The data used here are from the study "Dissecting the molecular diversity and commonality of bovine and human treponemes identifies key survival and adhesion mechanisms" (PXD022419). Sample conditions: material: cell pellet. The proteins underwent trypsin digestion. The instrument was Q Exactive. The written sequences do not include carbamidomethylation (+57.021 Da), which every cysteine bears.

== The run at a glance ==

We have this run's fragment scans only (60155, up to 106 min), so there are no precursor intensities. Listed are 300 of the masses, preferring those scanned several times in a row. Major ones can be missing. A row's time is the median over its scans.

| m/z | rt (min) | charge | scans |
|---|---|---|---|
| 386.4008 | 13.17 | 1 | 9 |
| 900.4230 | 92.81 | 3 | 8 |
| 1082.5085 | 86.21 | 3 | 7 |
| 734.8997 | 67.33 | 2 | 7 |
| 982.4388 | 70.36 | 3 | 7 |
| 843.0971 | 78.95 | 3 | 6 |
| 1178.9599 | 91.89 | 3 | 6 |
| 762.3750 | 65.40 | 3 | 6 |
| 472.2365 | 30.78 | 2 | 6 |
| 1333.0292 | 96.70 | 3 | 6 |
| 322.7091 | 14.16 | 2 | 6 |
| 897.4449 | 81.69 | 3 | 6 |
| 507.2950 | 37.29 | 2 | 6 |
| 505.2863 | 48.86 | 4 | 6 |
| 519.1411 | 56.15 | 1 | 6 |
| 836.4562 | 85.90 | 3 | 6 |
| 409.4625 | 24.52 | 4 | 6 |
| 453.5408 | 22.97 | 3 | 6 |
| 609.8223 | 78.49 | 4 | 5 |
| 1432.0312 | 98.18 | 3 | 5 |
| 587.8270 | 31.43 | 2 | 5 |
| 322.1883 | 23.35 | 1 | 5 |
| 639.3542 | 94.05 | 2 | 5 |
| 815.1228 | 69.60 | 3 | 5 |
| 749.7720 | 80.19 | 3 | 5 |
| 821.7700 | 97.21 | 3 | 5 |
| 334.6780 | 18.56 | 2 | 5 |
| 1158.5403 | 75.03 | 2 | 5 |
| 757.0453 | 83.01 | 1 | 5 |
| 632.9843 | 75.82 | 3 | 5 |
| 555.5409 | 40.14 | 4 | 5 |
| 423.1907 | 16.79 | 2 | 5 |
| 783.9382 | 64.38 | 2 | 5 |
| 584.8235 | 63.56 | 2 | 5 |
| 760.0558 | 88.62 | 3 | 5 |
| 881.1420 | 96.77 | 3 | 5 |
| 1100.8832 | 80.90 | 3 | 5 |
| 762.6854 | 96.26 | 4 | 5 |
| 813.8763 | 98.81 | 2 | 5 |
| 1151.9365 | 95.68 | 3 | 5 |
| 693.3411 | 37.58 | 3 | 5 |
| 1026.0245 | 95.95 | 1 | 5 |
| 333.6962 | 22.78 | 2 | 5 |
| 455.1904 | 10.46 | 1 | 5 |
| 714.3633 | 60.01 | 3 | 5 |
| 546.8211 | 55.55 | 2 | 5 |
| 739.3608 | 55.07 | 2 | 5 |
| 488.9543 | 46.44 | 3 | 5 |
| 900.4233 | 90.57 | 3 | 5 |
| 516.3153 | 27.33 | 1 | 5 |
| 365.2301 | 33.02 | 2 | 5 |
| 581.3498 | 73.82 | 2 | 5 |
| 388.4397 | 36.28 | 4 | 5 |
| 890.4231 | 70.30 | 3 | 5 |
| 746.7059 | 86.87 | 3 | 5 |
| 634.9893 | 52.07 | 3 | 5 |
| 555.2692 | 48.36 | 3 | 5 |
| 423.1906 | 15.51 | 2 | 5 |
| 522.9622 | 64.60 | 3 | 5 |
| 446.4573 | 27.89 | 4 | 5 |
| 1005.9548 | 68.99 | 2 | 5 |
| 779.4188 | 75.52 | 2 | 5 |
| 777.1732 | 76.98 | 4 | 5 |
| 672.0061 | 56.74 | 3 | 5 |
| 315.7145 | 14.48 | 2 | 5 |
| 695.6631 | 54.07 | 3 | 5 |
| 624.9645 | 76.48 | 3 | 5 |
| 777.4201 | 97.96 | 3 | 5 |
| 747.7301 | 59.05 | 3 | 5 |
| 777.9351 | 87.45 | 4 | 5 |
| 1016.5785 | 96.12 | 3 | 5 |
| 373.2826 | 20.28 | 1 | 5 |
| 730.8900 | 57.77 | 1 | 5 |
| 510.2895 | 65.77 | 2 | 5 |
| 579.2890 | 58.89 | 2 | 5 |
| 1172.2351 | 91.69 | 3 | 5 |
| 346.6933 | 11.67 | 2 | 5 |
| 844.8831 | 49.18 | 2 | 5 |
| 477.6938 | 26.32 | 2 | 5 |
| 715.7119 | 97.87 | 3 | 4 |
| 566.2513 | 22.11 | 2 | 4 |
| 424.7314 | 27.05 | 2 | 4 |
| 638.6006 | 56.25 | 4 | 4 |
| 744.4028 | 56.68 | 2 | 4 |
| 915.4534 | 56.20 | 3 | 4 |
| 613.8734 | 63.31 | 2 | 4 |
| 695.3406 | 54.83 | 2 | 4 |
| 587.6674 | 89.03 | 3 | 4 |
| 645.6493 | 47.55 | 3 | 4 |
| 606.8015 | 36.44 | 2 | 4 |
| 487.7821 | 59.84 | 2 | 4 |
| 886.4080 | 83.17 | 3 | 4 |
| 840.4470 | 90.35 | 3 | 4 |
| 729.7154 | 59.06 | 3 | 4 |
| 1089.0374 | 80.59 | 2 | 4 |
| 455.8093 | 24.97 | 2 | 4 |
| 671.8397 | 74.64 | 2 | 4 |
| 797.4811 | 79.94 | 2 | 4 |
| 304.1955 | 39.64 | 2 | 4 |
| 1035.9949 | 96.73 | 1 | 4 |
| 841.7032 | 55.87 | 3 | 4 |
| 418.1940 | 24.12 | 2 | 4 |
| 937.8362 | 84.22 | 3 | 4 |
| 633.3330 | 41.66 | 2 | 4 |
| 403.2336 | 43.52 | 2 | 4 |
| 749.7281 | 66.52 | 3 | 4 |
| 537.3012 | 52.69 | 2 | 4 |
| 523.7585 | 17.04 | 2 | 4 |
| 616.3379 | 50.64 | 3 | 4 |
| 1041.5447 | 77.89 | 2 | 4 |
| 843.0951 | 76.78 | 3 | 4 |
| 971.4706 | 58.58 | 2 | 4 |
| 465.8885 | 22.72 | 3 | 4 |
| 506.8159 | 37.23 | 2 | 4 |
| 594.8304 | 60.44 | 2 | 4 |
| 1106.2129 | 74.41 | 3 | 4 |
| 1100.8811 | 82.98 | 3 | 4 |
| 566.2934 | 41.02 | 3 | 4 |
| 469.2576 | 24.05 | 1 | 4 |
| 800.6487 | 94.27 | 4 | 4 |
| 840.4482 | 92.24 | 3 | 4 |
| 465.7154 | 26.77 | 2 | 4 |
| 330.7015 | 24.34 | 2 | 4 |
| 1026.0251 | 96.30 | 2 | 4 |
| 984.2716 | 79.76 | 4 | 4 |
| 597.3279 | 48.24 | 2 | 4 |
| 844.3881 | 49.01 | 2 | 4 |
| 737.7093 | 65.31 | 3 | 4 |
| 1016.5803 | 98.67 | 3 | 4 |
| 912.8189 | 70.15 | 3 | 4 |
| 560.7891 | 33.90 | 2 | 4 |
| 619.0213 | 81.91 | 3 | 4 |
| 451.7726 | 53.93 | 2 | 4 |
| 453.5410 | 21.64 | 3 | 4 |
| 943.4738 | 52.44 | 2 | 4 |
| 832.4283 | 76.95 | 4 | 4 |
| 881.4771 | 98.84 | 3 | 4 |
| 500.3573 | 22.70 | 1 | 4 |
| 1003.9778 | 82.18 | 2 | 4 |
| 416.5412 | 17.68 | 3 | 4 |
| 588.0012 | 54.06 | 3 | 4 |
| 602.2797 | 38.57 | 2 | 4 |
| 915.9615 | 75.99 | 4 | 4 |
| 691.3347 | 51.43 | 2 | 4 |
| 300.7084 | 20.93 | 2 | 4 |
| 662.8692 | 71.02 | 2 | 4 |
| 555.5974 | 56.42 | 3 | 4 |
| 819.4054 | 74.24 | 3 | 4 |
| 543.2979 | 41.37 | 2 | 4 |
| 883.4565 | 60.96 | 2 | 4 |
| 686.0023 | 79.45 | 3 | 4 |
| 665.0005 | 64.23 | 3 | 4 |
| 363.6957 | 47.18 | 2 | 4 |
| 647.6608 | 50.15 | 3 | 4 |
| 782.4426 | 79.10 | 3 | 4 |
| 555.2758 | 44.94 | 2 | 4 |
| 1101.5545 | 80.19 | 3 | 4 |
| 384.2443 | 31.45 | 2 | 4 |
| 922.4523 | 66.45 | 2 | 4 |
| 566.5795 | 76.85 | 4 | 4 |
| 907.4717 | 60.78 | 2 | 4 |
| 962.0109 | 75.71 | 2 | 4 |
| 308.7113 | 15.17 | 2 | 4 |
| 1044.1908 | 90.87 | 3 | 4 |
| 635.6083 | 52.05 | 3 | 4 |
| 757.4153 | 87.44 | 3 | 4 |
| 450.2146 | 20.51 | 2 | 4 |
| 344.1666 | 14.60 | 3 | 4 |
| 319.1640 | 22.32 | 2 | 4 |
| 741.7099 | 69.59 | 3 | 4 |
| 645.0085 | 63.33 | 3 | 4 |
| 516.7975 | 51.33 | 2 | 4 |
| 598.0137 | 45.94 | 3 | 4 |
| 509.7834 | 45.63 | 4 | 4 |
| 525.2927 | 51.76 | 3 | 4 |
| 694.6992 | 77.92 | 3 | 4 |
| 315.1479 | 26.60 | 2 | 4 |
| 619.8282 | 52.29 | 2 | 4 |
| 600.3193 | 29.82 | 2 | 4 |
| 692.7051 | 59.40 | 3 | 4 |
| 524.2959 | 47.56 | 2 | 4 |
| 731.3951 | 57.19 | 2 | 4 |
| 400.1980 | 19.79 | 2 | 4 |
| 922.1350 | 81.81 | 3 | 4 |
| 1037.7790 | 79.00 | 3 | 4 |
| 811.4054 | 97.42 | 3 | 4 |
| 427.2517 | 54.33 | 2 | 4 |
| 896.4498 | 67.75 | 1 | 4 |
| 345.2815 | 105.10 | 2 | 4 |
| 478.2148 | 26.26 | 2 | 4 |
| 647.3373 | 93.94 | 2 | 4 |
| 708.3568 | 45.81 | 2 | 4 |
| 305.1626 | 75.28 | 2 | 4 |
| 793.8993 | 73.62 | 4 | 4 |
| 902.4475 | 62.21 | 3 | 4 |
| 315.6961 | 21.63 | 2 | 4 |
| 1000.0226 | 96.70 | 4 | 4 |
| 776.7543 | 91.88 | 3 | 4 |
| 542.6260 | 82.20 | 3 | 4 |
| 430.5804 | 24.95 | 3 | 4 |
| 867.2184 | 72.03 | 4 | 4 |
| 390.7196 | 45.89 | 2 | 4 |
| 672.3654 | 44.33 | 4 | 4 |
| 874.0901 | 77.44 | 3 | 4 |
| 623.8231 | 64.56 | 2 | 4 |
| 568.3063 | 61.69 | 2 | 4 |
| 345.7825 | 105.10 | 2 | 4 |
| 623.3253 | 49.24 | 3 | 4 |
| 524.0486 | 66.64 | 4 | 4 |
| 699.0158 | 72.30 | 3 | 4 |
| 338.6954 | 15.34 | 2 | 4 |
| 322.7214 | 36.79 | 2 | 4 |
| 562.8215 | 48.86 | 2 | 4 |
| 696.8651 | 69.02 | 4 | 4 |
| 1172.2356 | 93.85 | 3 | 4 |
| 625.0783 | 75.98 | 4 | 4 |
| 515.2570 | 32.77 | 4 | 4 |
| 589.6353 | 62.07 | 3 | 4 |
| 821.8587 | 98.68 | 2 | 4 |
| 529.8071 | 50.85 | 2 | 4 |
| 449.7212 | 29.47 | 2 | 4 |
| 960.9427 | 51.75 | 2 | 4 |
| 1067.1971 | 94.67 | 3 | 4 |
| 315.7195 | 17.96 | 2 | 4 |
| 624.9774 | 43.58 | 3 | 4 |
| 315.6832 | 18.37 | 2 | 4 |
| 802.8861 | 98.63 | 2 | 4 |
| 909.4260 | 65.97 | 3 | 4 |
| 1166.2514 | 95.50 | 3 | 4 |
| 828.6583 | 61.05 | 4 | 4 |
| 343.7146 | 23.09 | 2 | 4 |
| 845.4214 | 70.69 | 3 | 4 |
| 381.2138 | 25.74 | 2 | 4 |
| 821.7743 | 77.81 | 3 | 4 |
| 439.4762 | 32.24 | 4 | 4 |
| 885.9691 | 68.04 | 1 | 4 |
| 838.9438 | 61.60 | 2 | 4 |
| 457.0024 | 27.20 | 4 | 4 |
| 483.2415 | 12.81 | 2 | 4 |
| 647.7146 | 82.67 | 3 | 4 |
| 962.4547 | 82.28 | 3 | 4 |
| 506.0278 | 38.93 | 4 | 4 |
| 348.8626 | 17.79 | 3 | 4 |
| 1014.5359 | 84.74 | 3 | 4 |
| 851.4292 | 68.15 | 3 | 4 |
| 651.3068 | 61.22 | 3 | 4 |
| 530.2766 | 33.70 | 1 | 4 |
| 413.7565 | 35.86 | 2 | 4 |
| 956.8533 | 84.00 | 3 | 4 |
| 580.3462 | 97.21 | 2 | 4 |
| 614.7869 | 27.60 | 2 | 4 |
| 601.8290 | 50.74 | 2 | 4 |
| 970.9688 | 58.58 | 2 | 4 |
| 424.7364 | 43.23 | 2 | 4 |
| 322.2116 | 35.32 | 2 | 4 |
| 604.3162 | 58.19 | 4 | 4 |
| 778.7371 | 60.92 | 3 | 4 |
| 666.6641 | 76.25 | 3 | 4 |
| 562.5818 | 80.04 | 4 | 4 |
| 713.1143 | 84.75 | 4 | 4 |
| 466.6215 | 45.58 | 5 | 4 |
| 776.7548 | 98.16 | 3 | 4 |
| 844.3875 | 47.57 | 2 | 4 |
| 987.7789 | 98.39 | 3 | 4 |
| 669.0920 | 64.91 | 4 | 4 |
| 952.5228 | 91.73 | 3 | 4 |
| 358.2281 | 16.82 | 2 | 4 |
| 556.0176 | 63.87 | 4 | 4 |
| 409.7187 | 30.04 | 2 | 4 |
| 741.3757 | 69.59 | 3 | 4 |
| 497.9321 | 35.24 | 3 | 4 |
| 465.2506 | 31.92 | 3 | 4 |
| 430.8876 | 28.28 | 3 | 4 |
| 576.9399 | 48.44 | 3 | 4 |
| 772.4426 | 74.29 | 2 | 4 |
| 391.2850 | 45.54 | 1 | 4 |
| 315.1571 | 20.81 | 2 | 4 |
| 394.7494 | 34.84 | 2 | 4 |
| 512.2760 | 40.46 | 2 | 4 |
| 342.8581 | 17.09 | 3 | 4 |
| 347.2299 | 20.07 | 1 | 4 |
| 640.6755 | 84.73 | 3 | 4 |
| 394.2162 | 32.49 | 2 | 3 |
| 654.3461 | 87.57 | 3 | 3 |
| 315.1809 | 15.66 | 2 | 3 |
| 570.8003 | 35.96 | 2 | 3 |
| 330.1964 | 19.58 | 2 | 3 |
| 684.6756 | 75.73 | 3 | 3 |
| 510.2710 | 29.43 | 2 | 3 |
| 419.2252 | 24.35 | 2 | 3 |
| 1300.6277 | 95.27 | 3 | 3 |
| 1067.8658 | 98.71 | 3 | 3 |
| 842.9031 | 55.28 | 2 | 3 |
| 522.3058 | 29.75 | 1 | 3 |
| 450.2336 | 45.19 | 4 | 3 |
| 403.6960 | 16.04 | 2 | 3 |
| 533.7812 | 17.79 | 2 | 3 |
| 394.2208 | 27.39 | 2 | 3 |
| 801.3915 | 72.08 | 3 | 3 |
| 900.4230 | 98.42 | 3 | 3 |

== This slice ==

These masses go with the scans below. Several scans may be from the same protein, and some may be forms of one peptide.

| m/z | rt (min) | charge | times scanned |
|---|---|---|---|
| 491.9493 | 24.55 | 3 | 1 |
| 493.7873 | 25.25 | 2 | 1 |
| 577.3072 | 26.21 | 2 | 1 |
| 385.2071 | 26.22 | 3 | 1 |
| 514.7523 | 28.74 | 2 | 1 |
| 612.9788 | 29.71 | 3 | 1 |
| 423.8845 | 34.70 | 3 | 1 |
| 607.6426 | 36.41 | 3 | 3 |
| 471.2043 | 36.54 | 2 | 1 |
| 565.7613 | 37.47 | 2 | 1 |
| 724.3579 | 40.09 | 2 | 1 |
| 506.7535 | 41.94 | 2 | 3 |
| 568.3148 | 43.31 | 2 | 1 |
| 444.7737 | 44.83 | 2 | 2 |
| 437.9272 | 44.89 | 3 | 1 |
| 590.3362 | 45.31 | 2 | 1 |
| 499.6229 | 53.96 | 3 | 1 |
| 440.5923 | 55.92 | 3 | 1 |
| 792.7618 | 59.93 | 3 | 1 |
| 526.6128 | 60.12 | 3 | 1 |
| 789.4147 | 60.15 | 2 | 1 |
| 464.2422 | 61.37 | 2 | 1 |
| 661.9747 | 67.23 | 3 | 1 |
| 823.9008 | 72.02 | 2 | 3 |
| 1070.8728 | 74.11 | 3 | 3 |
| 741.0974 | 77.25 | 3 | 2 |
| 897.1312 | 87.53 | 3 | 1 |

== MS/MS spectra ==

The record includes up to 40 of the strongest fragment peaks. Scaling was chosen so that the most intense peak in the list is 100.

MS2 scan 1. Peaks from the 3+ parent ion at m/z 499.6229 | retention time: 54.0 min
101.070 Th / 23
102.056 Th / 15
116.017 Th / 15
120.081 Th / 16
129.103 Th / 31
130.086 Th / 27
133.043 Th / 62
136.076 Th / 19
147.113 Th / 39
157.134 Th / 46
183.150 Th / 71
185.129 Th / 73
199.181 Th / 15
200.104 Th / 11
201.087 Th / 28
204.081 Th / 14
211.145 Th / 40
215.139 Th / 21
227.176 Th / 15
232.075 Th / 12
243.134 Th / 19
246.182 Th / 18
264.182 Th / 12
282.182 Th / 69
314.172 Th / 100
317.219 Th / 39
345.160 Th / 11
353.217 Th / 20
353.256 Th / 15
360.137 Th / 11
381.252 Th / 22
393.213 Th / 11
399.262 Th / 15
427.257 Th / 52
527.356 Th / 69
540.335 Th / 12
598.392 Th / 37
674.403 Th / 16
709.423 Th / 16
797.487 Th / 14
Potential peptides:
1. LAELICAQAPIAVK, 99%
Protein: 3-hydroxybutyryl-CoA dehydratase (crt, A0A0B7GTK2, Treponema phagedenis)
Ion assignments: 101.070 immonium Q; 102.056 immonium E; 129.103 y1-H2O; 130.086 y1-NH3; 133.043 immonium C(cam); 147.113 y1; 157.134 a2; 183.150 internal PI-CO; 185.129 b2; 199.181 internal LI-CO; 200.104 internal AQ; 201.087 internal AE; 204.081 internal CA-CO; 211.145 internal PI; 215.139 internal EL-CO; 227.176 internal LI; 232.075 internal CA; 243.134 internal EL; 246.182 y2; 264.182 y5++; 282.182 internal API; 314.172 b3; 317.219 y3; 345.160 internal ICA; 353.217 internal APIA; 360.137 internal CAQ; 381.252 internal PIAV; 399.262 a4; 427.257 b4; 527.356 y5; 540.335 b5; 598.392 y6; 709.423 y7-NH3; 797.487 y8

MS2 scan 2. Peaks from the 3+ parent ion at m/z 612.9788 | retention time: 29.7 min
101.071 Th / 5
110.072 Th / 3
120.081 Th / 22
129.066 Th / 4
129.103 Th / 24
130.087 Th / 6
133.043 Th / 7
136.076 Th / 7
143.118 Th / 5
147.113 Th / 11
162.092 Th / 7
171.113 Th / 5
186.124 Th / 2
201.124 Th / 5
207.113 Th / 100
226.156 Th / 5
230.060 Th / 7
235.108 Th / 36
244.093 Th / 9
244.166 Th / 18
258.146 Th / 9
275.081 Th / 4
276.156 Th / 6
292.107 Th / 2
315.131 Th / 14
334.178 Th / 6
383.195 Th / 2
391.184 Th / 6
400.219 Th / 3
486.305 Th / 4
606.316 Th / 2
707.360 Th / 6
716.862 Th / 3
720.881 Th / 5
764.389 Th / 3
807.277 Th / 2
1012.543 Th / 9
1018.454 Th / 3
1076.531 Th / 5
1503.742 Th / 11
Potential peptides:
1. SFVAGADIAEM(+15.99)KDKNPK, 90%
Protein: 3-hydroxybutyryl-CoA dehydratase (crt, A0A0B7GTK2, Treponema phagedenis)
Ion assignments: 101.071 internal AG-CO; 120.081 immonium F; 129.066 internal AG; 129.103 y1-H2O; 130.087 y1-NH3; 143.118 internal VA-CO; 147.113 y1; 171.113 internal VA; 207.113 a2; 226.156 y2-H2O; 235.108 b2; 244.093 internal GAD; 244.166 y2; 315.131 internal AGAD; 334.178 b3; 486.305 y4; 716.862 y13++; 1012.543 y9-CH4SO; 1503.742 y14

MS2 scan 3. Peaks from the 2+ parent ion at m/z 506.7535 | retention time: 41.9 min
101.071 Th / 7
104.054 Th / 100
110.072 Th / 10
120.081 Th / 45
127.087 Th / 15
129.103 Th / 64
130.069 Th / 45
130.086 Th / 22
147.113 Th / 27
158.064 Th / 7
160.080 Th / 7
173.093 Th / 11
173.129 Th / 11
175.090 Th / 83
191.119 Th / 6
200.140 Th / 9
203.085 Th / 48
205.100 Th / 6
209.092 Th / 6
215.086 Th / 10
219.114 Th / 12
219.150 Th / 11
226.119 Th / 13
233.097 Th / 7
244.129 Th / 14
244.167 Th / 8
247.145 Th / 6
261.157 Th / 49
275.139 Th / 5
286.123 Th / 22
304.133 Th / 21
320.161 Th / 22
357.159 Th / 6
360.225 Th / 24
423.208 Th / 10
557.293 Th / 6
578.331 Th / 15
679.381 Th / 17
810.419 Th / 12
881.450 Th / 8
Potential peptides:
1. MAMTAFVNK, 99%
Protein: 3-hydroxybutyryl-CoA dehydratase (crt, A0A0B7GTK2, Treponema phagedenis)
Ion assignments: 104.054 immonium M; 120.081 immonium F; 129.103 y1-H2O; 130.086 y1-NH3; 147.113 y1; 173.093 internal TA; 175.090 a2; 191.119 internal AF-CO; 203.085 b2; 205.100 internal MT-CO; 215.086 internal MT-H2O; 219.114 internal AF; 219.150 internal FV-CO; 233.097 internal MT; 244.129 y2-NH3; 247.145 internal FV; 261.157 y2; 286.123 internal AMT-H2O; 304.133 internal AMT; 320.161 internal TAF; 360.225 y3; 578.331 y5; 679.381 y6; 810.419 y7; 881.450 y8

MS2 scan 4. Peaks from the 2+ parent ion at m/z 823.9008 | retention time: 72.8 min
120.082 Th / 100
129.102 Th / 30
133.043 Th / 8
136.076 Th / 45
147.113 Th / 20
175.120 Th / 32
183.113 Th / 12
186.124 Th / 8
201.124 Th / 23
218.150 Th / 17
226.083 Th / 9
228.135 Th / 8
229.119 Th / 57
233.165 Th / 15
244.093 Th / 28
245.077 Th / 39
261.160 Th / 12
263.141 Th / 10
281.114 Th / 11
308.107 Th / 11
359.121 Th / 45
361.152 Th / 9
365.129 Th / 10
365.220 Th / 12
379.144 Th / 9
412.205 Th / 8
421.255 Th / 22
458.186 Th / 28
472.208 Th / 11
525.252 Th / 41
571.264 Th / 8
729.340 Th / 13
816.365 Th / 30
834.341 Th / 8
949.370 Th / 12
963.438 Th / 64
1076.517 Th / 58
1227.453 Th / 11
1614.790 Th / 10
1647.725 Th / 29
Potential peptides:
1. IDENVLFSGFCFAK, 99%
Protein: Polymer-forming cytoskeletal protein (FUT82_15770, A0AAE6IWB0, Treponema phagedenis)
Ion assignments: 120.082 immonium F; 129.102 y1-H2O; 133.043 immonium C(cam); 147.113 y1; 201.124 a2; 218.150 y2; 226.083 internal EN-H2O; 229.119 b2; 233.165 internal LF-CO; 244.093 internal EN; 245.077 internal DE; 261.160 internal LF; 308.107 internal FC; 359.121 internal DEN; 365.129 internal GFC; 365.220 y3; 379.144 internal CFA; 458.186 internal DENV; 472.208 b4; 525.252 y4; 571.264 b5; 729.340 y6; 816.365 y7; 963.438 y8; 1076.517 y9

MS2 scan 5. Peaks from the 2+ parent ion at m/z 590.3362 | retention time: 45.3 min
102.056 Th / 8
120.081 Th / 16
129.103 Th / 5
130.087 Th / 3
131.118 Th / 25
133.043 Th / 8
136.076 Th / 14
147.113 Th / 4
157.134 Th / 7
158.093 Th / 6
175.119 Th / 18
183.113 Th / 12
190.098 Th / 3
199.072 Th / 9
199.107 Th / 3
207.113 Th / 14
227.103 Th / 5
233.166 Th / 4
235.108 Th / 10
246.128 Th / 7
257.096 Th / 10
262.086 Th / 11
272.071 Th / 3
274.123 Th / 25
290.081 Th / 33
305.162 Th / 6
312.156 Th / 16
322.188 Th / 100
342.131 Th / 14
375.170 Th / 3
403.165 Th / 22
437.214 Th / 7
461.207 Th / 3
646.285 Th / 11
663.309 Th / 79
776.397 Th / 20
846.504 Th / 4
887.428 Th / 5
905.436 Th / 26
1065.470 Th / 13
Potential peptides:
1. AYVLETGSIVK, 90%
Protein: ABC transporter ATP-binding protein (FUT82_10775, A0AAE6M784, Treponema phagedenis)
Ion assignments: 102.056 immonium E; 129.103 y1-H2O; 130.087 y1-NH3; 136.076 immonium Y; 147.113 y1; 207.113 a2; 235.108 b2; 846.504 y8
Probably mixed in: ICEIPEDFR/2 at m/z 589.78, with 175.119 y1; 274.123 b2; 322.188 y2; 403.165 b3; 437.214 y3; 663.309 y5; 776.397 y6; 905.436 y7; 1065.470 y8

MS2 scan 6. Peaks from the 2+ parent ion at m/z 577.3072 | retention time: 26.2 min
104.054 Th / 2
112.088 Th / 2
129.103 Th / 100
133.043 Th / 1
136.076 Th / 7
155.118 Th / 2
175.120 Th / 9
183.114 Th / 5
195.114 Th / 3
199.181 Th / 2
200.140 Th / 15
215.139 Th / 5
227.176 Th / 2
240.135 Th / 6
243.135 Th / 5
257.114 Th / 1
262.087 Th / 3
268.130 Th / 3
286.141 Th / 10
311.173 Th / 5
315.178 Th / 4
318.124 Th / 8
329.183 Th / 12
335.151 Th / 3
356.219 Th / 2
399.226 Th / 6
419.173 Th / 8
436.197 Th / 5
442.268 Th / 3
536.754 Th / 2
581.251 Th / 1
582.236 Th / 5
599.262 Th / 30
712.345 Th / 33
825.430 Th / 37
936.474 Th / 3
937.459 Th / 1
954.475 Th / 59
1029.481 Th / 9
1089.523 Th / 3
Potential peptides:
1. AKELIYTCR, 99%
Protein: 3-hydroxybutyryl-CoA dehydratase (crt, A0A0B7GTK2, Treponema phagedenis)
Ion assignments: 112.088 immonium R-NH3; 133.043 immonium C(cam); 136.076 immonium Y; 175.120 y1; 183.114 b2-NH3; 199.181 internal LI-CO; 200.140 b2; 215.139 internal EL-CO; 227.176 internal LI; 243.135 internal EL; 262.087 internal TC; 311.173 b3-H2O; 318.124 y2-NH3; 329.183 b3; 335.151 y2; 356.219 internal ELI; 419.173 y3-NH3; 436.197 y3; 442.268 b4; 581.251 y4-H2O; 582.236 y4-NH3; 599.262 y4; 712.345 y5; 825.430 y6; 954.475 y7

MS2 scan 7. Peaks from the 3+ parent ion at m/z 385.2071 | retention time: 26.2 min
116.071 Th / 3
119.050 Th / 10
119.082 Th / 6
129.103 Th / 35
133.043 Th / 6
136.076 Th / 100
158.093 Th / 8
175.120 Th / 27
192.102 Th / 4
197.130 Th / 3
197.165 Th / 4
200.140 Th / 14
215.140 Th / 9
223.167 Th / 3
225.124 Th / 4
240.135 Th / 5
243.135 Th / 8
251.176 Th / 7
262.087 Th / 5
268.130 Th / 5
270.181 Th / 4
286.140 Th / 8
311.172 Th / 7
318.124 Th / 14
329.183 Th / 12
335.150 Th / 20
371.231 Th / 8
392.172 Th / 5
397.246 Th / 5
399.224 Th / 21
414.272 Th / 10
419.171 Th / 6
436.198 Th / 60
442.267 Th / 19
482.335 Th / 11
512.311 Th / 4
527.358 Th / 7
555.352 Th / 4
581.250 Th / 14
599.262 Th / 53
The same neutral mass as scan 6, in a different charge state and at about the same time. Recurring here: that scan's b2, b3, b4, y1, y2, y3 and y4.
Potential peptides:
1. AKELIYTCR, 99%
Protein: 3-hydroxybutyryl-CoA dehydratase (crt, A0A0B7GTK2, Treponema phagedenis)
Ion assignments: 133.043 immonium C(cam); 136.076 immonium Y; 158.093 y1-NH3; 175.120 y1; 200.140 b2; 215.140 internal EL-CO; 225.124 internal EL-H2O; 243.135 internal EL; 262.087 internal TC; 311.172 b3-H2O; 318.124 y2-NH3; 329.183 b3; 335.150 y2; 371.231 internal KEL; 414.272 a4; 419.171 y3-NH3; 436.198 y3; 442.267 b4; 527.358 a5; 555.352 b5; 581.250 y4-H2O; 599.262 y4

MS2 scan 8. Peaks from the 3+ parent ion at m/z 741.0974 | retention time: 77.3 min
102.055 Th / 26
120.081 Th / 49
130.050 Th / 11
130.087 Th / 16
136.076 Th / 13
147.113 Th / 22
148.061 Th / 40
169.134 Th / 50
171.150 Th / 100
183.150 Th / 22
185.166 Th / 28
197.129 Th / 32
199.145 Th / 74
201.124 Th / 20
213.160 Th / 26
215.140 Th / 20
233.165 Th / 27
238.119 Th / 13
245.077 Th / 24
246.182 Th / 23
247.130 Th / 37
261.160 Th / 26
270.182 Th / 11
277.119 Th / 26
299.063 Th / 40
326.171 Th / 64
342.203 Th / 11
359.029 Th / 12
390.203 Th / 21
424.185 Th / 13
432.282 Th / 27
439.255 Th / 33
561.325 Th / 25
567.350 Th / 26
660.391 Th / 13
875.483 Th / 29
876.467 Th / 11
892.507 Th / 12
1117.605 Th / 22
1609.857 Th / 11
Potential peptides:
1. VVASPLPVEIVELNTVESVVK, 99%
Protein: Carbamate kinase (yqeA, A0A0B7GV03, Treponema phagedenis)
Ion assignments: 102.055 immonium E; 130.087 y1-NH3; 147.113 y1; 171.150 a2; 199.145 b2; 246.182 y2; 270.182 b3; 326.171 internal PVE; 342.203 internal VEI; 432.282 y4; 439.255 internal LPVE; 561.325 y5; 567.350 b6; 660.391 y6; 875.483 y8; 892.507 b9; 1117.605 y10

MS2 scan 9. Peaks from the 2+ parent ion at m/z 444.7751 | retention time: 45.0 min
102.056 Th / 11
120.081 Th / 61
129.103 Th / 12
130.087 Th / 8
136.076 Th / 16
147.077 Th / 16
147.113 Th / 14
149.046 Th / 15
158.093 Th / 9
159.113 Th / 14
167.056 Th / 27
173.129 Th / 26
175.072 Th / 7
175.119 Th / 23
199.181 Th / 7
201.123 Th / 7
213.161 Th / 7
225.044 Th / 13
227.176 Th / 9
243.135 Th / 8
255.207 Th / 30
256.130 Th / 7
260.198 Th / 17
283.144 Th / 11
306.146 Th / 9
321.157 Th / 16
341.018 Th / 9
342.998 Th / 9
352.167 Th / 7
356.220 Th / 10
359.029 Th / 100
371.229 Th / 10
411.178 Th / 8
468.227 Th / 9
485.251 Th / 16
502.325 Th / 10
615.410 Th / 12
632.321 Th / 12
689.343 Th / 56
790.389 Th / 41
Potential peptides:
1. SSVLLEIK, 90%
Protein: 3-hydroxybutyryl-CoA dehydratase (crt, A0A0B7GTK2, Treponema phagedenis)
Ion assignments: 102.056 immonium E; 129.103 y1-H2O; 130.087 y1-NH3; 147.077 a2; 147.113 y1; 175.072 b2; 256.130 b3-H2O; 260.198 y2; 371.229 y3-H2O; 502.325 y4; 615.410 y5
Probably mixed in: VTGFFYR/2 at m/z 445.23, with 175.119 y1; 201.123 b2; 485.251 y3; 632.321 y4; 689.343 y5; 790.389 y6

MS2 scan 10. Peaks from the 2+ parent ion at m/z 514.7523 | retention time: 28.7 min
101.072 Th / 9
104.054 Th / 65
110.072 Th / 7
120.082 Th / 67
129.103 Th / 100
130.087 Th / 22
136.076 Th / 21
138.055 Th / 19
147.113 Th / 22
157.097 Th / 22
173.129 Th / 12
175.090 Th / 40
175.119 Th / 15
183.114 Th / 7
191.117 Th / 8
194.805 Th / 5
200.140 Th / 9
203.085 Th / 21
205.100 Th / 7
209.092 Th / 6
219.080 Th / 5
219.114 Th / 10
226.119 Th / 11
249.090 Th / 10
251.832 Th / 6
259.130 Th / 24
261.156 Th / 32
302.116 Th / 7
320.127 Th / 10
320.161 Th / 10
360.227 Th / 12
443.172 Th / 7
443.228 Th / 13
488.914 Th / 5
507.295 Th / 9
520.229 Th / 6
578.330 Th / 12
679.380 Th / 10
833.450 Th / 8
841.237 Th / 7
Relative to scan 3, the neutral mass is about 16.00 Da heavier. Shared peaks include scan 3's b2, y1, y2, y3, y5 and y6.
Potential peptides:
1. MAM(+15.99)TAFVNK, 80%
2. M(+15.99)AMTAFVNK, 20%
Protein: 3-hydroxybutyryl-CoA dehydratase (crt, A0A0B7GTK2, Treponema phagedenis)
Ion assignments under the best match: 104.054 immonium M; 120.082 immonium F; 129.103 y1-H2O; 130.087 y1-NH3; 147.113 y1; 175.090 a2; 191.117 internal AF-CO; 203.085 b2; 219.080 internal AM(+15.99); 219.114 internal AF; 249.090 internal M(+15.99)T; 261.156 y2; 302.116 internal AM(+15.99)T-H2O; 320.127 internal AM(+15.99)T; 320.161 internal TAF; 360.227 y3; 507.295 y4; 578.330 y5; 679.380 y6; 833.450 y8-CH4SO

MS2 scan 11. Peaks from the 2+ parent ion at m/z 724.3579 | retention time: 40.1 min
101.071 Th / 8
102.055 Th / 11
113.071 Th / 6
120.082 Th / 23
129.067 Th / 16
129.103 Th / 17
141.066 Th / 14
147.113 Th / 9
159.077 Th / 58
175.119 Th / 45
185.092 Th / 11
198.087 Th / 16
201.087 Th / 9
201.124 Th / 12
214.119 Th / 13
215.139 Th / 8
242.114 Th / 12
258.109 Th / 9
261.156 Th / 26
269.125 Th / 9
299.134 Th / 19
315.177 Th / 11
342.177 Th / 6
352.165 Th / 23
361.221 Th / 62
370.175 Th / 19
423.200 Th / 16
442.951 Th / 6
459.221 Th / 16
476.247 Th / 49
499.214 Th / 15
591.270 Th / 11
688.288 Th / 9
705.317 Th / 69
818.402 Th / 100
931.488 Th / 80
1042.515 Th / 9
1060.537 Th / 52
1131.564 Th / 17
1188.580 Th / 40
Potential peptides:
1. TGTGAELLNDDSVR, 99%
Protein: ABC transporter ATP-binding protein (FUT82_10775, A0AAE6M784, Treponema phagedenis)
Ion assignments: 101.071 internal GA-CO; 102.055 immonium E; 129.067 internal GA; 141.066 b2-H2O; 159.077 b2; 175.119 y1; 201.087 internal AE; 242.114 b3-H2O; 258.109 internal GAE; 299.134 b4-H2O; 361.221 y3; 370.175 b5-H2O; 459.221 y4-NH3; 476.247 y4; 499.214 b6-H2O; 591.270 y5; 688.288 y6-NH3; 705.317 y6; 818.402 y7; 931.488 y8; 1042.515 y9-H2O; 1060.537 y9; 1131.564 y10; 1188.580 y11

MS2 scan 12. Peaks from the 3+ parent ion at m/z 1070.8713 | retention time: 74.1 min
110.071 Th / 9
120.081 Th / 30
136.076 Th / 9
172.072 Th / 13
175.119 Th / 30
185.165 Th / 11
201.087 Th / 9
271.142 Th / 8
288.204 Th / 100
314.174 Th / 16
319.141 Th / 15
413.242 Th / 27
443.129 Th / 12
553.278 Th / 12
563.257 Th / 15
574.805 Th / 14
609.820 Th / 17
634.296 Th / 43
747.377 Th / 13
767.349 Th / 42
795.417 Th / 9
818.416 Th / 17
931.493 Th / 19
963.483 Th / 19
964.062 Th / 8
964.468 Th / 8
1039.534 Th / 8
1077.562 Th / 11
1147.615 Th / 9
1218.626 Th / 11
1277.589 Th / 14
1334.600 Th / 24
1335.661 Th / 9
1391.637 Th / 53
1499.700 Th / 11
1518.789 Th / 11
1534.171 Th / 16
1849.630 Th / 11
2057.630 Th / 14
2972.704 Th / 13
Potential peptides:
1. IENLHCPVIAAVNGFALGGGCELALACDIR, 90%
Protein: 3-hydroxybutyryl-CoA dehydratase (crt, A0A0B7GTK2, Treponema phagedenis)
Ion assignments: 110.071 immonium H; 120.081 immonium F; 172.072 internal NG; 175.119 y1; 288.204 y2; 319.141 internal NGF; 563.257 y4; 609.820 b11++; 634.296 y5; 747.377 y6; 767.349 b6; 818.416 y7; 931.493 y8; 963.483 b8; 1218.626 b11; 1277.589 y11; 1334.600 y12; 1391.637 y13

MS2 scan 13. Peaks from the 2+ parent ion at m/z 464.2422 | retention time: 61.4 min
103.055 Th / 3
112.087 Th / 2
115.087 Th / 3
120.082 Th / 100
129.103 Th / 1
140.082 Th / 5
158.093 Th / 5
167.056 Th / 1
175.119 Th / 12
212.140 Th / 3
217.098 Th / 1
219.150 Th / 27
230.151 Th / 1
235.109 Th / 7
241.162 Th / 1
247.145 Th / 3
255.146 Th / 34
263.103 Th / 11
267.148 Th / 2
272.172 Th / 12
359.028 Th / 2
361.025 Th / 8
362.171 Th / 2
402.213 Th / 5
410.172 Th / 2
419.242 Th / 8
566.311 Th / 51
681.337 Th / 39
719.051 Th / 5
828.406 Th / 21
Potential peptides:
1. VFDFFPR, 99%
Protein: ABC transporter ATP-binding protein (FUT82_10775, A0AAE6M784, Treponema phagedenis)
Ion assignments: 112.087 immonium R-NH3; 120.082 immonium F; 158.093 y1-NH3; 175.119 y1; 219.150 a2; 235.109 internal FD-CO; 247.145 b2; 255.146 y2-NH3; 263.103 internal FD; 272.172 y2; 362.171 b3; 402.213 y3-NH3; 410.172 internal FDF; 419.242 y3; 566.311 y4; 681.337 y5; 828.406 y6

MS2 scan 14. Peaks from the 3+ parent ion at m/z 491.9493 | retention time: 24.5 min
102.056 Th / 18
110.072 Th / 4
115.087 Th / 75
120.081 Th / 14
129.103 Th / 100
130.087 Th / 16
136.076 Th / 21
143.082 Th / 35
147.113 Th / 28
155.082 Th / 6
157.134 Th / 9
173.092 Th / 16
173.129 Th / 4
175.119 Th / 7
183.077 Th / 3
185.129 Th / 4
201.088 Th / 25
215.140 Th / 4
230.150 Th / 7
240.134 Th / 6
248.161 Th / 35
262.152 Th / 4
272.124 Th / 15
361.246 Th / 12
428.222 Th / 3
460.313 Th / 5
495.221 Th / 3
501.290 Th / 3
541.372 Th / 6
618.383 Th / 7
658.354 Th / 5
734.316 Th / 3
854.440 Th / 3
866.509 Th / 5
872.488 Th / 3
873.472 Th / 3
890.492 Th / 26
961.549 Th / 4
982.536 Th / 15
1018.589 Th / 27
Potential peptides:
1. AAEAIKGNTGTVITK, 99%
Protein: Carbamate kinase (yqeA, A0A0B7GV03, Treponema phagedenis)
Ion assignments: 102.056 immonium E; 115.087 a2; 129.103 y1-H2O; 130.087 y1-NH3; 143.082 b2; 147.113 y1; 157.134 internal AI-CO; 173.092 internal AE-CO; 183.077 internal AE-H2O; 185.129 internal AI; 201.088 internal AE; 215.140 internal IT; 230.150 y2-H2O; 248.161 y2; 272.124 b3; 361.246 y3; 460.313 y4; 501.290 y10-NH3++; 618.383 y6; 872.488 y9-H2O; 873.472 y9-NH3; 890.492 y9; 1018.589 y10

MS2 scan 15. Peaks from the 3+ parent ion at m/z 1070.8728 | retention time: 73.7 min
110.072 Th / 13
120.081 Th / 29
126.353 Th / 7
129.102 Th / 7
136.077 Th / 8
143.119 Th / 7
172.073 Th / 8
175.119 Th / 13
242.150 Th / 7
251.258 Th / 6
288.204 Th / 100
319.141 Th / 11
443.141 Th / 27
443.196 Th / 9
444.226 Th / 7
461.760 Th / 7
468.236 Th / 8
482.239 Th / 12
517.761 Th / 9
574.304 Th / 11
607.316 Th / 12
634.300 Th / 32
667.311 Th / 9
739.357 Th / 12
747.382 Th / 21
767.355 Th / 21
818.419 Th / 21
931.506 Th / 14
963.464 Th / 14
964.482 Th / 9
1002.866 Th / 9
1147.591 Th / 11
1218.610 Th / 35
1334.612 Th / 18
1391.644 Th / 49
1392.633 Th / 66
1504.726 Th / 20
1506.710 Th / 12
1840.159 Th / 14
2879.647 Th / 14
Same precursor as scan 12 and at about the same time. Recurring here: scan 12's y1, y2, y5, y6, y7, y8, y12 and y13.
Potential peptides:
1. IENLHCPVIAAVNGFALGGGCELALACDIR, 90%
Protein: 3-hydroxybutyryl-CoA dehydratase (crt, A0A0B7GTK2, Treponema phagedenis)
Ion assignments: 110.072 immonium H; 120.081 immonium F; 172.073 internal NG; 175.119 y1; 242.150 internal AAV; 288.204 y2; 319.141 internal NGF; 482.239 b8++; 574.304 b10++; 607.316 b5; 634.300 y5; 739.357 a6; 747.382 y6; 767.355 b6; 818.419 y7; 931.506 y8; 963.464 b8; 1147.591 b10; 1218.610 b11; 1334.612 y12; 1391.644 y13; 1504.726 y14

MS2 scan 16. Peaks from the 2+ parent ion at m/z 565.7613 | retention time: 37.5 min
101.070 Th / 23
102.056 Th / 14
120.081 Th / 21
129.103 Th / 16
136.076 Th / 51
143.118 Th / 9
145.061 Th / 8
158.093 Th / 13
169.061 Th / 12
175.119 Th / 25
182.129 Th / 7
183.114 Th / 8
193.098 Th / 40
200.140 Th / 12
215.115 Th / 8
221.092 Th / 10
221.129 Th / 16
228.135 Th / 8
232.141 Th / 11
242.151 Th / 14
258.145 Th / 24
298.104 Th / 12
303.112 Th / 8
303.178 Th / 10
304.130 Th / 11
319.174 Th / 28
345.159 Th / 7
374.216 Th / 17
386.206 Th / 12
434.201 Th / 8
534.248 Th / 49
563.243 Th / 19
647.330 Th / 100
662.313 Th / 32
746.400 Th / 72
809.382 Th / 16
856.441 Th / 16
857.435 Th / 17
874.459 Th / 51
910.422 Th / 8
Potential peptides:
1. GYTFVEDSGR, 99%
Protein: Carbamate kinase (yqeA, A0A0B7GV03, Treponema phagedenis)
Ion assignments: 102.056 immonium E; 120.081 immonium F; 136.076 immonium Y; 158.093 y1-NH3; 175.119 y1; 193.098 a2; 215.115 y2-NH3; 221.092 b2; 232.141 y2; 304.130 b3-H2O; 319.174 y3; 434.201 y4; 563.243 y5; 662.313 y6; 809.382 y7; 910.422 y8
Probably mixed in: SGIQVICAAGR/2 at m/z 566.30, with 145.061 b2; 258.145 b3; 303.178 y3; 374.216 y4; 386.206 b4; 534.248 y5; 647.330 y6; 746.400 y7; 874.459 y8

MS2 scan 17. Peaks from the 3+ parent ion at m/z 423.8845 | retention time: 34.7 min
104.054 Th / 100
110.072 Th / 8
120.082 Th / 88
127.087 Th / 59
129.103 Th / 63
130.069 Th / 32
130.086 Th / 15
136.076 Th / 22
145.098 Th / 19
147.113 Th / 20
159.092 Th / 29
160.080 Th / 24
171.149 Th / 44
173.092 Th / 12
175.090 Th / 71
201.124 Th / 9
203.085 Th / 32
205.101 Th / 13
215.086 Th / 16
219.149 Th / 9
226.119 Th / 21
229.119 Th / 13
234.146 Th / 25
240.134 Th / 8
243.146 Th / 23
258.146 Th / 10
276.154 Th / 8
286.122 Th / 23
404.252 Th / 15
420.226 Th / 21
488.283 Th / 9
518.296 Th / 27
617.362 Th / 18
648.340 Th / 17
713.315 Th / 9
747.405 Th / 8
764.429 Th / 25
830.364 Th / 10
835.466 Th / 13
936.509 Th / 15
Relative to scan 3, this peptide measures about 257.14 Da heavier. The peaks in common include scan 3's b2 and y1. Shifted by that mass: that scan's y2 to 518.296 (y4 here), y3 to 617.362 (y5 here), y5 to 835.466 (y7 here), y6 to 936.509 (y8 here).
Potential peptides:
1. MAMTAFVNKEK, 99%
Protein: 3-hydroxybutyryl-CoA dehydratase (crt, A0A0B7GTK2, Treponema phagedenis)
Ion assignments: 104.054 immonium M; 120.082 immonium F; 129.103 y1-H2O; 130.069 y2-NH3++; 130.086 y1-NH3; 145.098 internal TA-CO; 147.113 y1; 173.092 internal TA; 175.090 a2; 203.085 b2; 243.146 internal NK; 258.146 y2-H2O; 276.154 y2; 404.252 y3; 518.296 y4; 617.362 y5; 747.405 y6-NH3; 764.429 y6; 835.466 y7; 936.509 y8

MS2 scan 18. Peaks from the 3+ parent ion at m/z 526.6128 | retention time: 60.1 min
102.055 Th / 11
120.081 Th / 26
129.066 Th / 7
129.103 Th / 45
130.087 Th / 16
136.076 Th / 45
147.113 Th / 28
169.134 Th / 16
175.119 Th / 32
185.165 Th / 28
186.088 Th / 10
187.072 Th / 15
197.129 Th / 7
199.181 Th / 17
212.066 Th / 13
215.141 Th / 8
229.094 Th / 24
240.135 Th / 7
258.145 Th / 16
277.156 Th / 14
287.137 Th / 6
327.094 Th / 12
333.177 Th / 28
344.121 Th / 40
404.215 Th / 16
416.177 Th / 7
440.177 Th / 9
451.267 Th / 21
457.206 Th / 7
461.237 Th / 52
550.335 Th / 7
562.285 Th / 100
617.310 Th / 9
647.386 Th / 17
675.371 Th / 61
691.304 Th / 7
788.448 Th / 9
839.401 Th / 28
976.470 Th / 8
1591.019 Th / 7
Potential peptides:
1. NNDLYAVIITGAGEK, 99%
Protein: 3-hydroxybutyryl-CoA dehydratase (crt, A0A0B7GTK2, Treponema phagedenis)
Ion assignments: 102.055 immonium E; 129.066 internal GA; 129.103 y1-H2O; 130.087 y1-NH3; 136.076 immonium Y; 147.113 y1; 186.088 internal GAG; 187.072 internal GE; 197.129 internal IT-H2O; 212.066 b2-NH3; 215.141 internal IT; 229.094 b2; 258.145 y2-H2O; 277.156 internal LY; 287.137 internal TGAG; 327.094 b3-NH3; 333.177 y3; 344.121 b3; 404.215 y4; 440.177 b4-NH3; 457.206 b4; 461.237 y5; 562.285 y6; 675.371 y7; 691.304 b6; 788.448 y8
Probably mixed in: RVFITDDEKELLPVYLR/4 at m/z 527.30, with 175.119 y1; 451.267 y3; 550.335 y4; 647.386 y5; 976.470 b8

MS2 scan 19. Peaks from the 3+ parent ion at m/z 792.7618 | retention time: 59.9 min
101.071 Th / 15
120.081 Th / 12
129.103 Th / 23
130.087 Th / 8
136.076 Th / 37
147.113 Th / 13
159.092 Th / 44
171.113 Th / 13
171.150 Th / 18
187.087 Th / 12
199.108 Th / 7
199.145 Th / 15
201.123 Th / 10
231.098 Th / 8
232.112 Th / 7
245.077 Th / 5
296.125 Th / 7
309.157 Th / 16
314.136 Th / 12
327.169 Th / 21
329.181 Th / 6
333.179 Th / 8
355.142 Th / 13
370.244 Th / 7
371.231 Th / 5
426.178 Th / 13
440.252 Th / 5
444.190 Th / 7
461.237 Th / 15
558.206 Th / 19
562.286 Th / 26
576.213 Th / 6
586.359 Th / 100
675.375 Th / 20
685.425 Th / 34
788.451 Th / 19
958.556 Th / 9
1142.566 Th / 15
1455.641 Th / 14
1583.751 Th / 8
Against scan 18, the neutral mass is about 798.45 Da heavier. The peaks in common include that scan's y1, y3, y5, y6, y7 and y8. Shifted by that mass: that scan's b3 to 1142.566 (b10 here).
Potential peptides:
1. VVTELEKNNDLYAVIITGAGEK, 90%
Protein: 3-hydroxybutyryl-CoA dehydratase (crt, A0A0B7GTK2, Treponema phagedenis)
Ion assignments: 129.103 y1-H2O; 130.087 y1-NH3; 136.076 immonium Y; 147.113 y1; 171.150 a2; 199.145 b2; 329.181 y7-H2O++; 333.179 y3; 371.231 internal LEK; 461.237 y5; 562.286 y6; 675.375 y7; 788.451 y8; 958.556 y10; 1142.566 b10

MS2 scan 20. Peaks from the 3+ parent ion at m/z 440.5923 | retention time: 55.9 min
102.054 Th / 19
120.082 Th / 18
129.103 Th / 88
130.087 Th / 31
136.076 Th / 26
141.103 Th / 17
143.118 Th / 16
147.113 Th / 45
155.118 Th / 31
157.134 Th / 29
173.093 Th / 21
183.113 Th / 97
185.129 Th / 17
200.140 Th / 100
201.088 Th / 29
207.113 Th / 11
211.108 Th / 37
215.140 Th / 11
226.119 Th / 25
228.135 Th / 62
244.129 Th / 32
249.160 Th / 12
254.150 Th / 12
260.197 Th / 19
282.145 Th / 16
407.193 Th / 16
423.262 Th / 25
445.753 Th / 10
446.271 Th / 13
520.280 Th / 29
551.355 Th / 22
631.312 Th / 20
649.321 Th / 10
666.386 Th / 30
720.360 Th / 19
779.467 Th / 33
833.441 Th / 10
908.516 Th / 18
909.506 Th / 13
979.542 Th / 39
Potential peptides:
1. LNLAEIDKYIK, 99%
Protein: Carbamate kinase (yqeA, A0A0B7GV03, Treponema phagedenis)
Ion assignments: 102.054 immonium E; 129.103 y1-H2O; 130.087 y1-NH3; 136.076 immonium Y; 147.113 y1; 157.134 internal LA-CO; 173.093 internal AE-CO; 185.129 internal LA; 200.140 a2; 201.088 internal AE; 211.108 b2-NH3; 228.135 b2; 244.129 internal DK; 260.197 y2; 407.193 internal DKY; 423.262 y3; 445.753 y7-H2O++; 520.280 internal IDKY; 551.355 y4; 666.386 y5; 779.467 y6; 908.516 y7; 979.542 y8

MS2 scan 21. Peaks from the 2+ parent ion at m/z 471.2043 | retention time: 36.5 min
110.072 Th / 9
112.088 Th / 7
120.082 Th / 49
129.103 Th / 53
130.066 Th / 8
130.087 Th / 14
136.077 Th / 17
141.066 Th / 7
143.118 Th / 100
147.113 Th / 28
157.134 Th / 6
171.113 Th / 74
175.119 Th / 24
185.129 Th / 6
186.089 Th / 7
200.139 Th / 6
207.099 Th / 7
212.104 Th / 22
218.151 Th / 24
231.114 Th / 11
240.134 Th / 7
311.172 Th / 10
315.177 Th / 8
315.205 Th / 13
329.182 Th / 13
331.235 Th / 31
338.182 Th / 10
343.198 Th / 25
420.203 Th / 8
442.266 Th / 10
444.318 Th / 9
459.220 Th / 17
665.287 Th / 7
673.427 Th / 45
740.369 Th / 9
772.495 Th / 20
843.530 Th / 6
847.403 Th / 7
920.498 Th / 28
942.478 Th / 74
Potential peptides:
1. EFNMMNR, 45%
Protein: Uncharacterized protein (TPHV1_200025, A0A0B7GXQ0, Treponema phagedenis), if the peptide is right
Ion assignments: 112.088 immonium R-NH3; 120.082 immonium F; 175.119 y1; 420.203 y3; 665.287 y5
Probably mixed in: VAVGTAIIAK/2 at m/z 471.80, with 147.113 y1; 171.113 b2; 218.151 y2; 331.235 y3; 444.318 y4; 673.427 y7; 772.495 y8; 843.530 y9

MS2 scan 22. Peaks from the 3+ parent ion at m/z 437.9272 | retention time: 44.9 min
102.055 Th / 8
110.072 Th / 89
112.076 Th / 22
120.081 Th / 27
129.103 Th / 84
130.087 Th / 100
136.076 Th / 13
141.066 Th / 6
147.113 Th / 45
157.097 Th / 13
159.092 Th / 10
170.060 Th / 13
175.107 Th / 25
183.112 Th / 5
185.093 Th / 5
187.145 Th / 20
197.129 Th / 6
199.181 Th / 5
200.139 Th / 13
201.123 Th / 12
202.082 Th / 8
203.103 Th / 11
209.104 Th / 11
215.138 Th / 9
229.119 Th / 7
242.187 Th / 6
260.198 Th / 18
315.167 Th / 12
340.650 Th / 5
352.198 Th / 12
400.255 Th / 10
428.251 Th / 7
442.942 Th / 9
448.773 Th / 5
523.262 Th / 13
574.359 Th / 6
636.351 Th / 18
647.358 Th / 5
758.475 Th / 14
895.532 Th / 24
Potential peptides:
1. TTTLHALSNIIK, 99%
Protein: ABC transporter ATP-binding protein (FUT82_10775, A0AAE6M784, Treponema phagedenis)
Ion assignments: 110.072 immonium H; 129.103 y1-H2O; 130.087 y1-NH3; 147.113 y1; 175.107 a2; 183.112 internal LS-H2O; 185.093 b2-H2O; 187.145 y3++; 197.129 internal TL-H2O; 201.123 internal LS; 202.082 internal SN; 203.103 b2; 209.104 internal HA; 215.138 internal TL; 242.187 y2-H2O; 260.198 y2; 315.167 internal LSN; 352.198 internal TLH; 428.251 internal LSNI; 574.359 y5; 758.475 y7; 895.532 y8

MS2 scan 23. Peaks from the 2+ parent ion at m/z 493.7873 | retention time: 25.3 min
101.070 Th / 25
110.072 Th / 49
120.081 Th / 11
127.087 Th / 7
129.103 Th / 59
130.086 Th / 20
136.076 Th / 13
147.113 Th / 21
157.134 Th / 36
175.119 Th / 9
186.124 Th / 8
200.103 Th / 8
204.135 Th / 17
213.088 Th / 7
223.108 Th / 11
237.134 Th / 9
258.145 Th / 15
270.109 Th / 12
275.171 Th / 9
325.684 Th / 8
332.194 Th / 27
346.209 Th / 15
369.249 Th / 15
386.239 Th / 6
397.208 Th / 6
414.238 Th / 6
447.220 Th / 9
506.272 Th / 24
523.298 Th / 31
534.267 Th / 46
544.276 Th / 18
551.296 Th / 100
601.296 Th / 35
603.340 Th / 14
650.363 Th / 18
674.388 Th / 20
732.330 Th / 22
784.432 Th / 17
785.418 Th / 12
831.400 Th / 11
Potential peptides:
1. ALQASGLAQK, 99%
Protein: Polymer-forming cytoskeletal protein (FUT82_15770, A0AAE6IWB0, Treponema phagedenis)
Ion assignments: 101.070 immonium Q; 129.103 y1-H2O; 130.086 y1-NH3; 147.113 y1; 157.134 a2; 258.145 y2-NH3; 275.171 y2; 346.209 y3; 674.388 y7; 784.432 y8-H2O; 785.418 y8-NH3

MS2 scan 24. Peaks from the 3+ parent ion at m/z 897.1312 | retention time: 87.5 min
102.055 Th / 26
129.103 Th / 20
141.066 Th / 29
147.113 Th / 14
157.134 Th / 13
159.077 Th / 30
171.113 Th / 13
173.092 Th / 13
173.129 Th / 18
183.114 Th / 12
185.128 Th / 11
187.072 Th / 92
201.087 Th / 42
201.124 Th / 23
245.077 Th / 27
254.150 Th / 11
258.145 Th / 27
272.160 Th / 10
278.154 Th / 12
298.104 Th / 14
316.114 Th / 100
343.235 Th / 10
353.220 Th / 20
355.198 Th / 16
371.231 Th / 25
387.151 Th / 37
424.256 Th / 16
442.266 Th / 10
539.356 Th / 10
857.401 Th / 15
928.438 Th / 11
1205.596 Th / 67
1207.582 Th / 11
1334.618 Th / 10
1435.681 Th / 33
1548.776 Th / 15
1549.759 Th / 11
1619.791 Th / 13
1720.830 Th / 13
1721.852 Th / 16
Potential peptides:
1. ADEALSIGLVTAITEPEKLMEEAMK, 90%
Protein: 3-hydroxybutyryl-CoA dehydratase (crt, A0A0B7GTK2, Treponema phagedenis)
Ion assignments: 102.055 immonium E; 129.103 y1-H2O; 147.113 y1; 157.134 internal AL-CO; 159.077 a2; 171.113 internal IG; 173.092 internal TA; 173.129 internal LS-CO; 183.114 internal LS-H2O; 185.128 internal AL; 187.072 b2; 201.087 internal EA; 201.124 internal LS; 245.077 internal DE; 254.150 internal ALS-H2O; 258.145 internal EK; 272.160 internal ALS; 278.154 y2; 298.104 b3-H2O; 316.114 b3; 353.220 internal EKL-H2O; 355.198 internal PEK; 371.231 internal EKL; 387.151 b4; 1205.596 y10; 1435.681 y12; 1548.776 y13; 1619.791 y14

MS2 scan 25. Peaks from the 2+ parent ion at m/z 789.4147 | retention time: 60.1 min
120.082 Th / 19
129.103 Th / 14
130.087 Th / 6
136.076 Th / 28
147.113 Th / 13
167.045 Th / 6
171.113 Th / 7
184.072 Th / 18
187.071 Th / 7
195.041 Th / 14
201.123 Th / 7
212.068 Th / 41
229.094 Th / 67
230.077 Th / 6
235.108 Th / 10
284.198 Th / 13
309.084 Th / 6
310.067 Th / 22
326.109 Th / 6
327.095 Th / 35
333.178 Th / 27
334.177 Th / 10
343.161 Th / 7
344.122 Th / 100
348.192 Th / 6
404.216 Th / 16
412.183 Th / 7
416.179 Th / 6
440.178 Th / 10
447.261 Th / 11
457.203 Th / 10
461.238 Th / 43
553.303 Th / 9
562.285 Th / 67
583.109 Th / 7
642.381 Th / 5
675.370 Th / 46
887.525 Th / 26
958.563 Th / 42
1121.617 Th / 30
The same neutral mass as scan 18, in a different charge state and at about the same time. Recurring here: that scan's b3, b4, y1, y3, y4, y5, y6 and y7.
Potential peptides:
1. NNDLYAVIITGAGEK, 99%
Protein: 3-hydroxybutyryl-CoA dehydratase (crt, A0A0B7GTK2, Treponema phagedenis)
Ion assignments: 129.103 y1-H2O; 130.087 y1-NH3; 136.076 immonium Y; 147.113 y1; 171.113 internal AV; 187.071 internal GE; 212.068 b2-NH3; 229.094 b2; 230.077 internal ND; 235.108 internal YA; 284.198 internal AVI; 326.109 b3-H2O; 327.095 b3-NH3; 333.178 y3; 334.177 internal YAV; 343.161 internal NDL; 344.122 b3; 348.192 internal LYA; 404.216 y4; 440.178 b4-NH3; 447.261 internal LYAV; 457.203 b4; 461.238 y5; 562.285 y6; 675.370 y7; 887.525 y9; 958.563 y10; 1121.617 y11

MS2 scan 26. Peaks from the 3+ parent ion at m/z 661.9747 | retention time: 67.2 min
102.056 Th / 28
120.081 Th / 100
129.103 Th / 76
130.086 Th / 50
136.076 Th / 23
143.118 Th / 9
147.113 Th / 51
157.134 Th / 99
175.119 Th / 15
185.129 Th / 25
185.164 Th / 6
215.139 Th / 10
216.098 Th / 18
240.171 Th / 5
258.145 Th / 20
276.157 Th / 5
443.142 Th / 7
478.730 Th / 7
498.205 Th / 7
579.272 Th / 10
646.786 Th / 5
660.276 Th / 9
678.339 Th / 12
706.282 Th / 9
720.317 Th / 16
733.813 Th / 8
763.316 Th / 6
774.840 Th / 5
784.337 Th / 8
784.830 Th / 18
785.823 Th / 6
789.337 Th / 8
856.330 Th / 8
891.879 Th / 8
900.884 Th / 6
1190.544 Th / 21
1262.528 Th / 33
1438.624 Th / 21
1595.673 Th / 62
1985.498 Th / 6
Potential peptides: no confident match

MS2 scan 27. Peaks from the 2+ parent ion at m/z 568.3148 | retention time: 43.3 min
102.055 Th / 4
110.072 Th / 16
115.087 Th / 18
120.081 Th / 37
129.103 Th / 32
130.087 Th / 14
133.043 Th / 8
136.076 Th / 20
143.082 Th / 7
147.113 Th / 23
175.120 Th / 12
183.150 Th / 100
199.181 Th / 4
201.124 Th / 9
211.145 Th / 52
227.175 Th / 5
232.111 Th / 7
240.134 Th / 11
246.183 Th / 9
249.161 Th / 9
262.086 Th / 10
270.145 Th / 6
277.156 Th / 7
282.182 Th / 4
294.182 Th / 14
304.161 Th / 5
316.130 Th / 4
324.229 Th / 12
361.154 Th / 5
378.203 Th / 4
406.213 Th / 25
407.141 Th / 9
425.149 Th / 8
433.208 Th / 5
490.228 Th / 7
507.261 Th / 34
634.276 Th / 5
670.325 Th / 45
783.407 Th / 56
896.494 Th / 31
Potential peptides:
1. AAPLLYTCVK, 99%
Protein: Uncharacterized protein (TPHV1_200025, A0A0B7GXQ0, Treponema phagedenis)
Ion assignments: 115.087 a2; 129.103 y1-H2O; 130.087 y1-NH3; 133.043 immonium C(cam); 136.076 immonium Y; 143.082 b2; 147.113 y1; 183.150 internal PL-CO; 199.181 internal LL-CO; 211.145 internal PL; 227.175 internal LL; 240.134 b3; 246.183 y2; 249.161 internal LY-CO; 262.086 internal TC; 277.156 internal LY; 282.182 internal APL; 324.229 internal PLL; 361.154 internal TCV; 378.203 internal LYT; 406.213 y3; 407.141 internal YTC-H2O; 425.149 internal YTC; 507.261 y4; 670.325 y5; 783.407 y6; 896.494 y7

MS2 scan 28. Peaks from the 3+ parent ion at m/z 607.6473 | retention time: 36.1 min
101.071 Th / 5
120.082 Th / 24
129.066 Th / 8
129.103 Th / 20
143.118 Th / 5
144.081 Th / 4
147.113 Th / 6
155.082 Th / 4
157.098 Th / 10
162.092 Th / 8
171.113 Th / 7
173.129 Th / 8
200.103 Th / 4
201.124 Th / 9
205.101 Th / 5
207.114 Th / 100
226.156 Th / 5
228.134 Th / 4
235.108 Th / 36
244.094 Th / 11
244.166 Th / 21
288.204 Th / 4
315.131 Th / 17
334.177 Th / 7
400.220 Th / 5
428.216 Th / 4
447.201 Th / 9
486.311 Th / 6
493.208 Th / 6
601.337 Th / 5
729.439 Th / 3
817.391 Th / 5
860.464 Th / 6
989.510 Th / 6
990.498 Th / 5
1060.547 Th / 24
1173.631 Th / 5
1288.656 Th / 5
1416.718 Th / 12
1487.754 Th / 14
Against scan 2, this peptide measures about 15.99 Da lighter. Shared peaks include scan 2's b2, b3, y1 and y2. Shifted by that mass: scan 2's y14 to 1487.754.
Potential peptides:
1. SFVAGADIAEMKDKNPK, 99%
Protein: 3-hydroxybutyryl-CoA dehydratase (crt, A0A0B7GTK2, Treponema phagedenis)
Ion assignments: 101.071 internal AG-CO; 120.082 immonium F; 129.066 internal AG; 129.103 y1-H2O; 143.118 internal VA-CO; 147.113 y1; 171.113 internal VA; 200.103 internal AGA; 207.114 a2; 226.156 y2-H2O; 228.134 internal VAG; 235.108 b2; 244.094 internal GAD; 244.166 y2; 315.131 internal AGAD; 334.177 b3; 601.337 y5; 860.464 y7; 989.510 y8; 1060.547 y9; 1173.631 y10; 1288.656 y11; 1416.718 y13; 1487.754 y14

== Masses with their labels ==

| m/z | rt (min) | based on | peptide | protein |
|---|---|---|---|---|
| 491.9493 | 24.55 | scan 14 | AAEAIKGNTGTVITK | yqeA |
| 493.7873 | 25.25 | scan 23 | ALQASGLAQK | Polymer-forming cytoskeletal protein (A0AAE6IWB0) |
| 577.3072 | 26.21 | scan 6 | AKELIYTCR | crt |
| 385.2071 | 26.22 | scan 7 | AKELIYTCR | crt |
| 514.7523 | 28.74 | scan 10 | MAM(+15.99)TAFVNK (site uncertain) | crt |
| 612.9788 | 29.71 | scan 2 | SFVAGADIAEM(+15.99)KDKNPK | crt |
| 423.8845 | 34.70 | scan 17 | MAMTAFVNKEK | crt |
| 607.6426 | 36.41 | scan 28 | SFVAGADIAEMKDKNPK | crt |
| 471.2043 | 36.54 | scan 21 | EFNMMNR (only a guess) | Uncharacterized protein (A0A0B7GXQ0), if the peptide is right |
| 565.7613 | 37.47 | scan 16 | GYTFVEDSGR | yqeA |
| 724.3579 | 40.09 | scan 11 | TGTGAELLNDDSVR | ABC transporter ATP-binding protein (A0AAE6M784) |
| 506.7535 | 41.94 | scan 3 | MAMTAFVNK | crt |
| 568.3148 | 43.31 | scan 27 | AAPLLYTCVK | Uncharacterized protein (A0A0B7GXQ0) |
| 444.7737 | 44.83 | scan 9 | SSVLLEIK | crt |
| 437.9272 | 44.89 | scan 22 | TTTLHALSNIIK | ABC transporter ATP-binding protein (A0AAE6M784) |
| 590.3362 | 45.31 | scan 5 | AYVLETGSIVK | ABC transporter ATP-binding protein (A0AAE6M784) |
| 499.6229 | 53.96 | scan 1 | LAELICAQAPIAVK | crt |
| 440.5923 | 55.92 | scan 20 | LNLAEIDKYIK | yqeA |
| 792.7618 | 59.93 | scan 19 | VVTELEKNNDLYAVIITGAGEK | crt |
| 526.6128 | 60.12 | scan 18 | NNDLYAVIITGAGEK | crt |
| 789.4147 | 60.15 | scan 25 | NNDLYAVIITGAGEK | crt |
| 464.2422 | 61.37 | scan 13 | VFDFFPR | ABC transporter ATP-binding protein (A0AAE6M784) |
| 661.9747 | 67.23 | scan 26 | no label | - |
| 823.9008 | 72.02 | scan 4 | IDENVLFSGFCFAK | Polymer-forming cytoskeletal protein (A0AAE6IWB0) |
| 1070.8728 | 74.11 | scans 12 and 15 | IENLHCPVIAAVNGFALGGGCELALACDIR | crt |
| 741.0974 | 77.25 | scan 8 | VVASPLPVEIVELNTVESVVK | yqeA |
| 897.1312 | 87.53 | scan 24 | ADEALSIGLVTAITEPEKLMEEAMK | crt |

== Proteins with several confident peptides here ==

- Scans 1, 2, 3, 6, 7, 9, 10, 12, 15, 17, 18, 19, 24, 25 and 28: 10 peptides of 3-hydroxybutyryl-CoA dehydratase (crt, A0A0B7GTK2, Treponema phagedenis). These scans cover residues 2-9, 37-75, 91-120, 156-164, 168-206 and 242-252 of its 259 residues.
- Scans 4 and 23: 2 peptides of Polymer-forming cytoskeletal protein (FUT82_15770, A0AAE6IWB0, Treponema phagedenis). These scans cover residues 97-110 and 128-137 of its 145 residues.
- Scans 5, 11, 13 and 22: 4 peptides of ABC transporter ATP-binding protein (FUT82_10775, A0AAE6M784, Treponema phagedenis). These scans cover residues 41-52, 117-123 and 204-228 of its 235 residues.
- Scans 8, 14, 16 and 20: 4 peptides of Carbamate kinase (yqeA, A0A0B7GV03, Treponema phagedenis). These scans cover residues 146-155, 160-180, 251-261 and 298-312 of its 312 residues.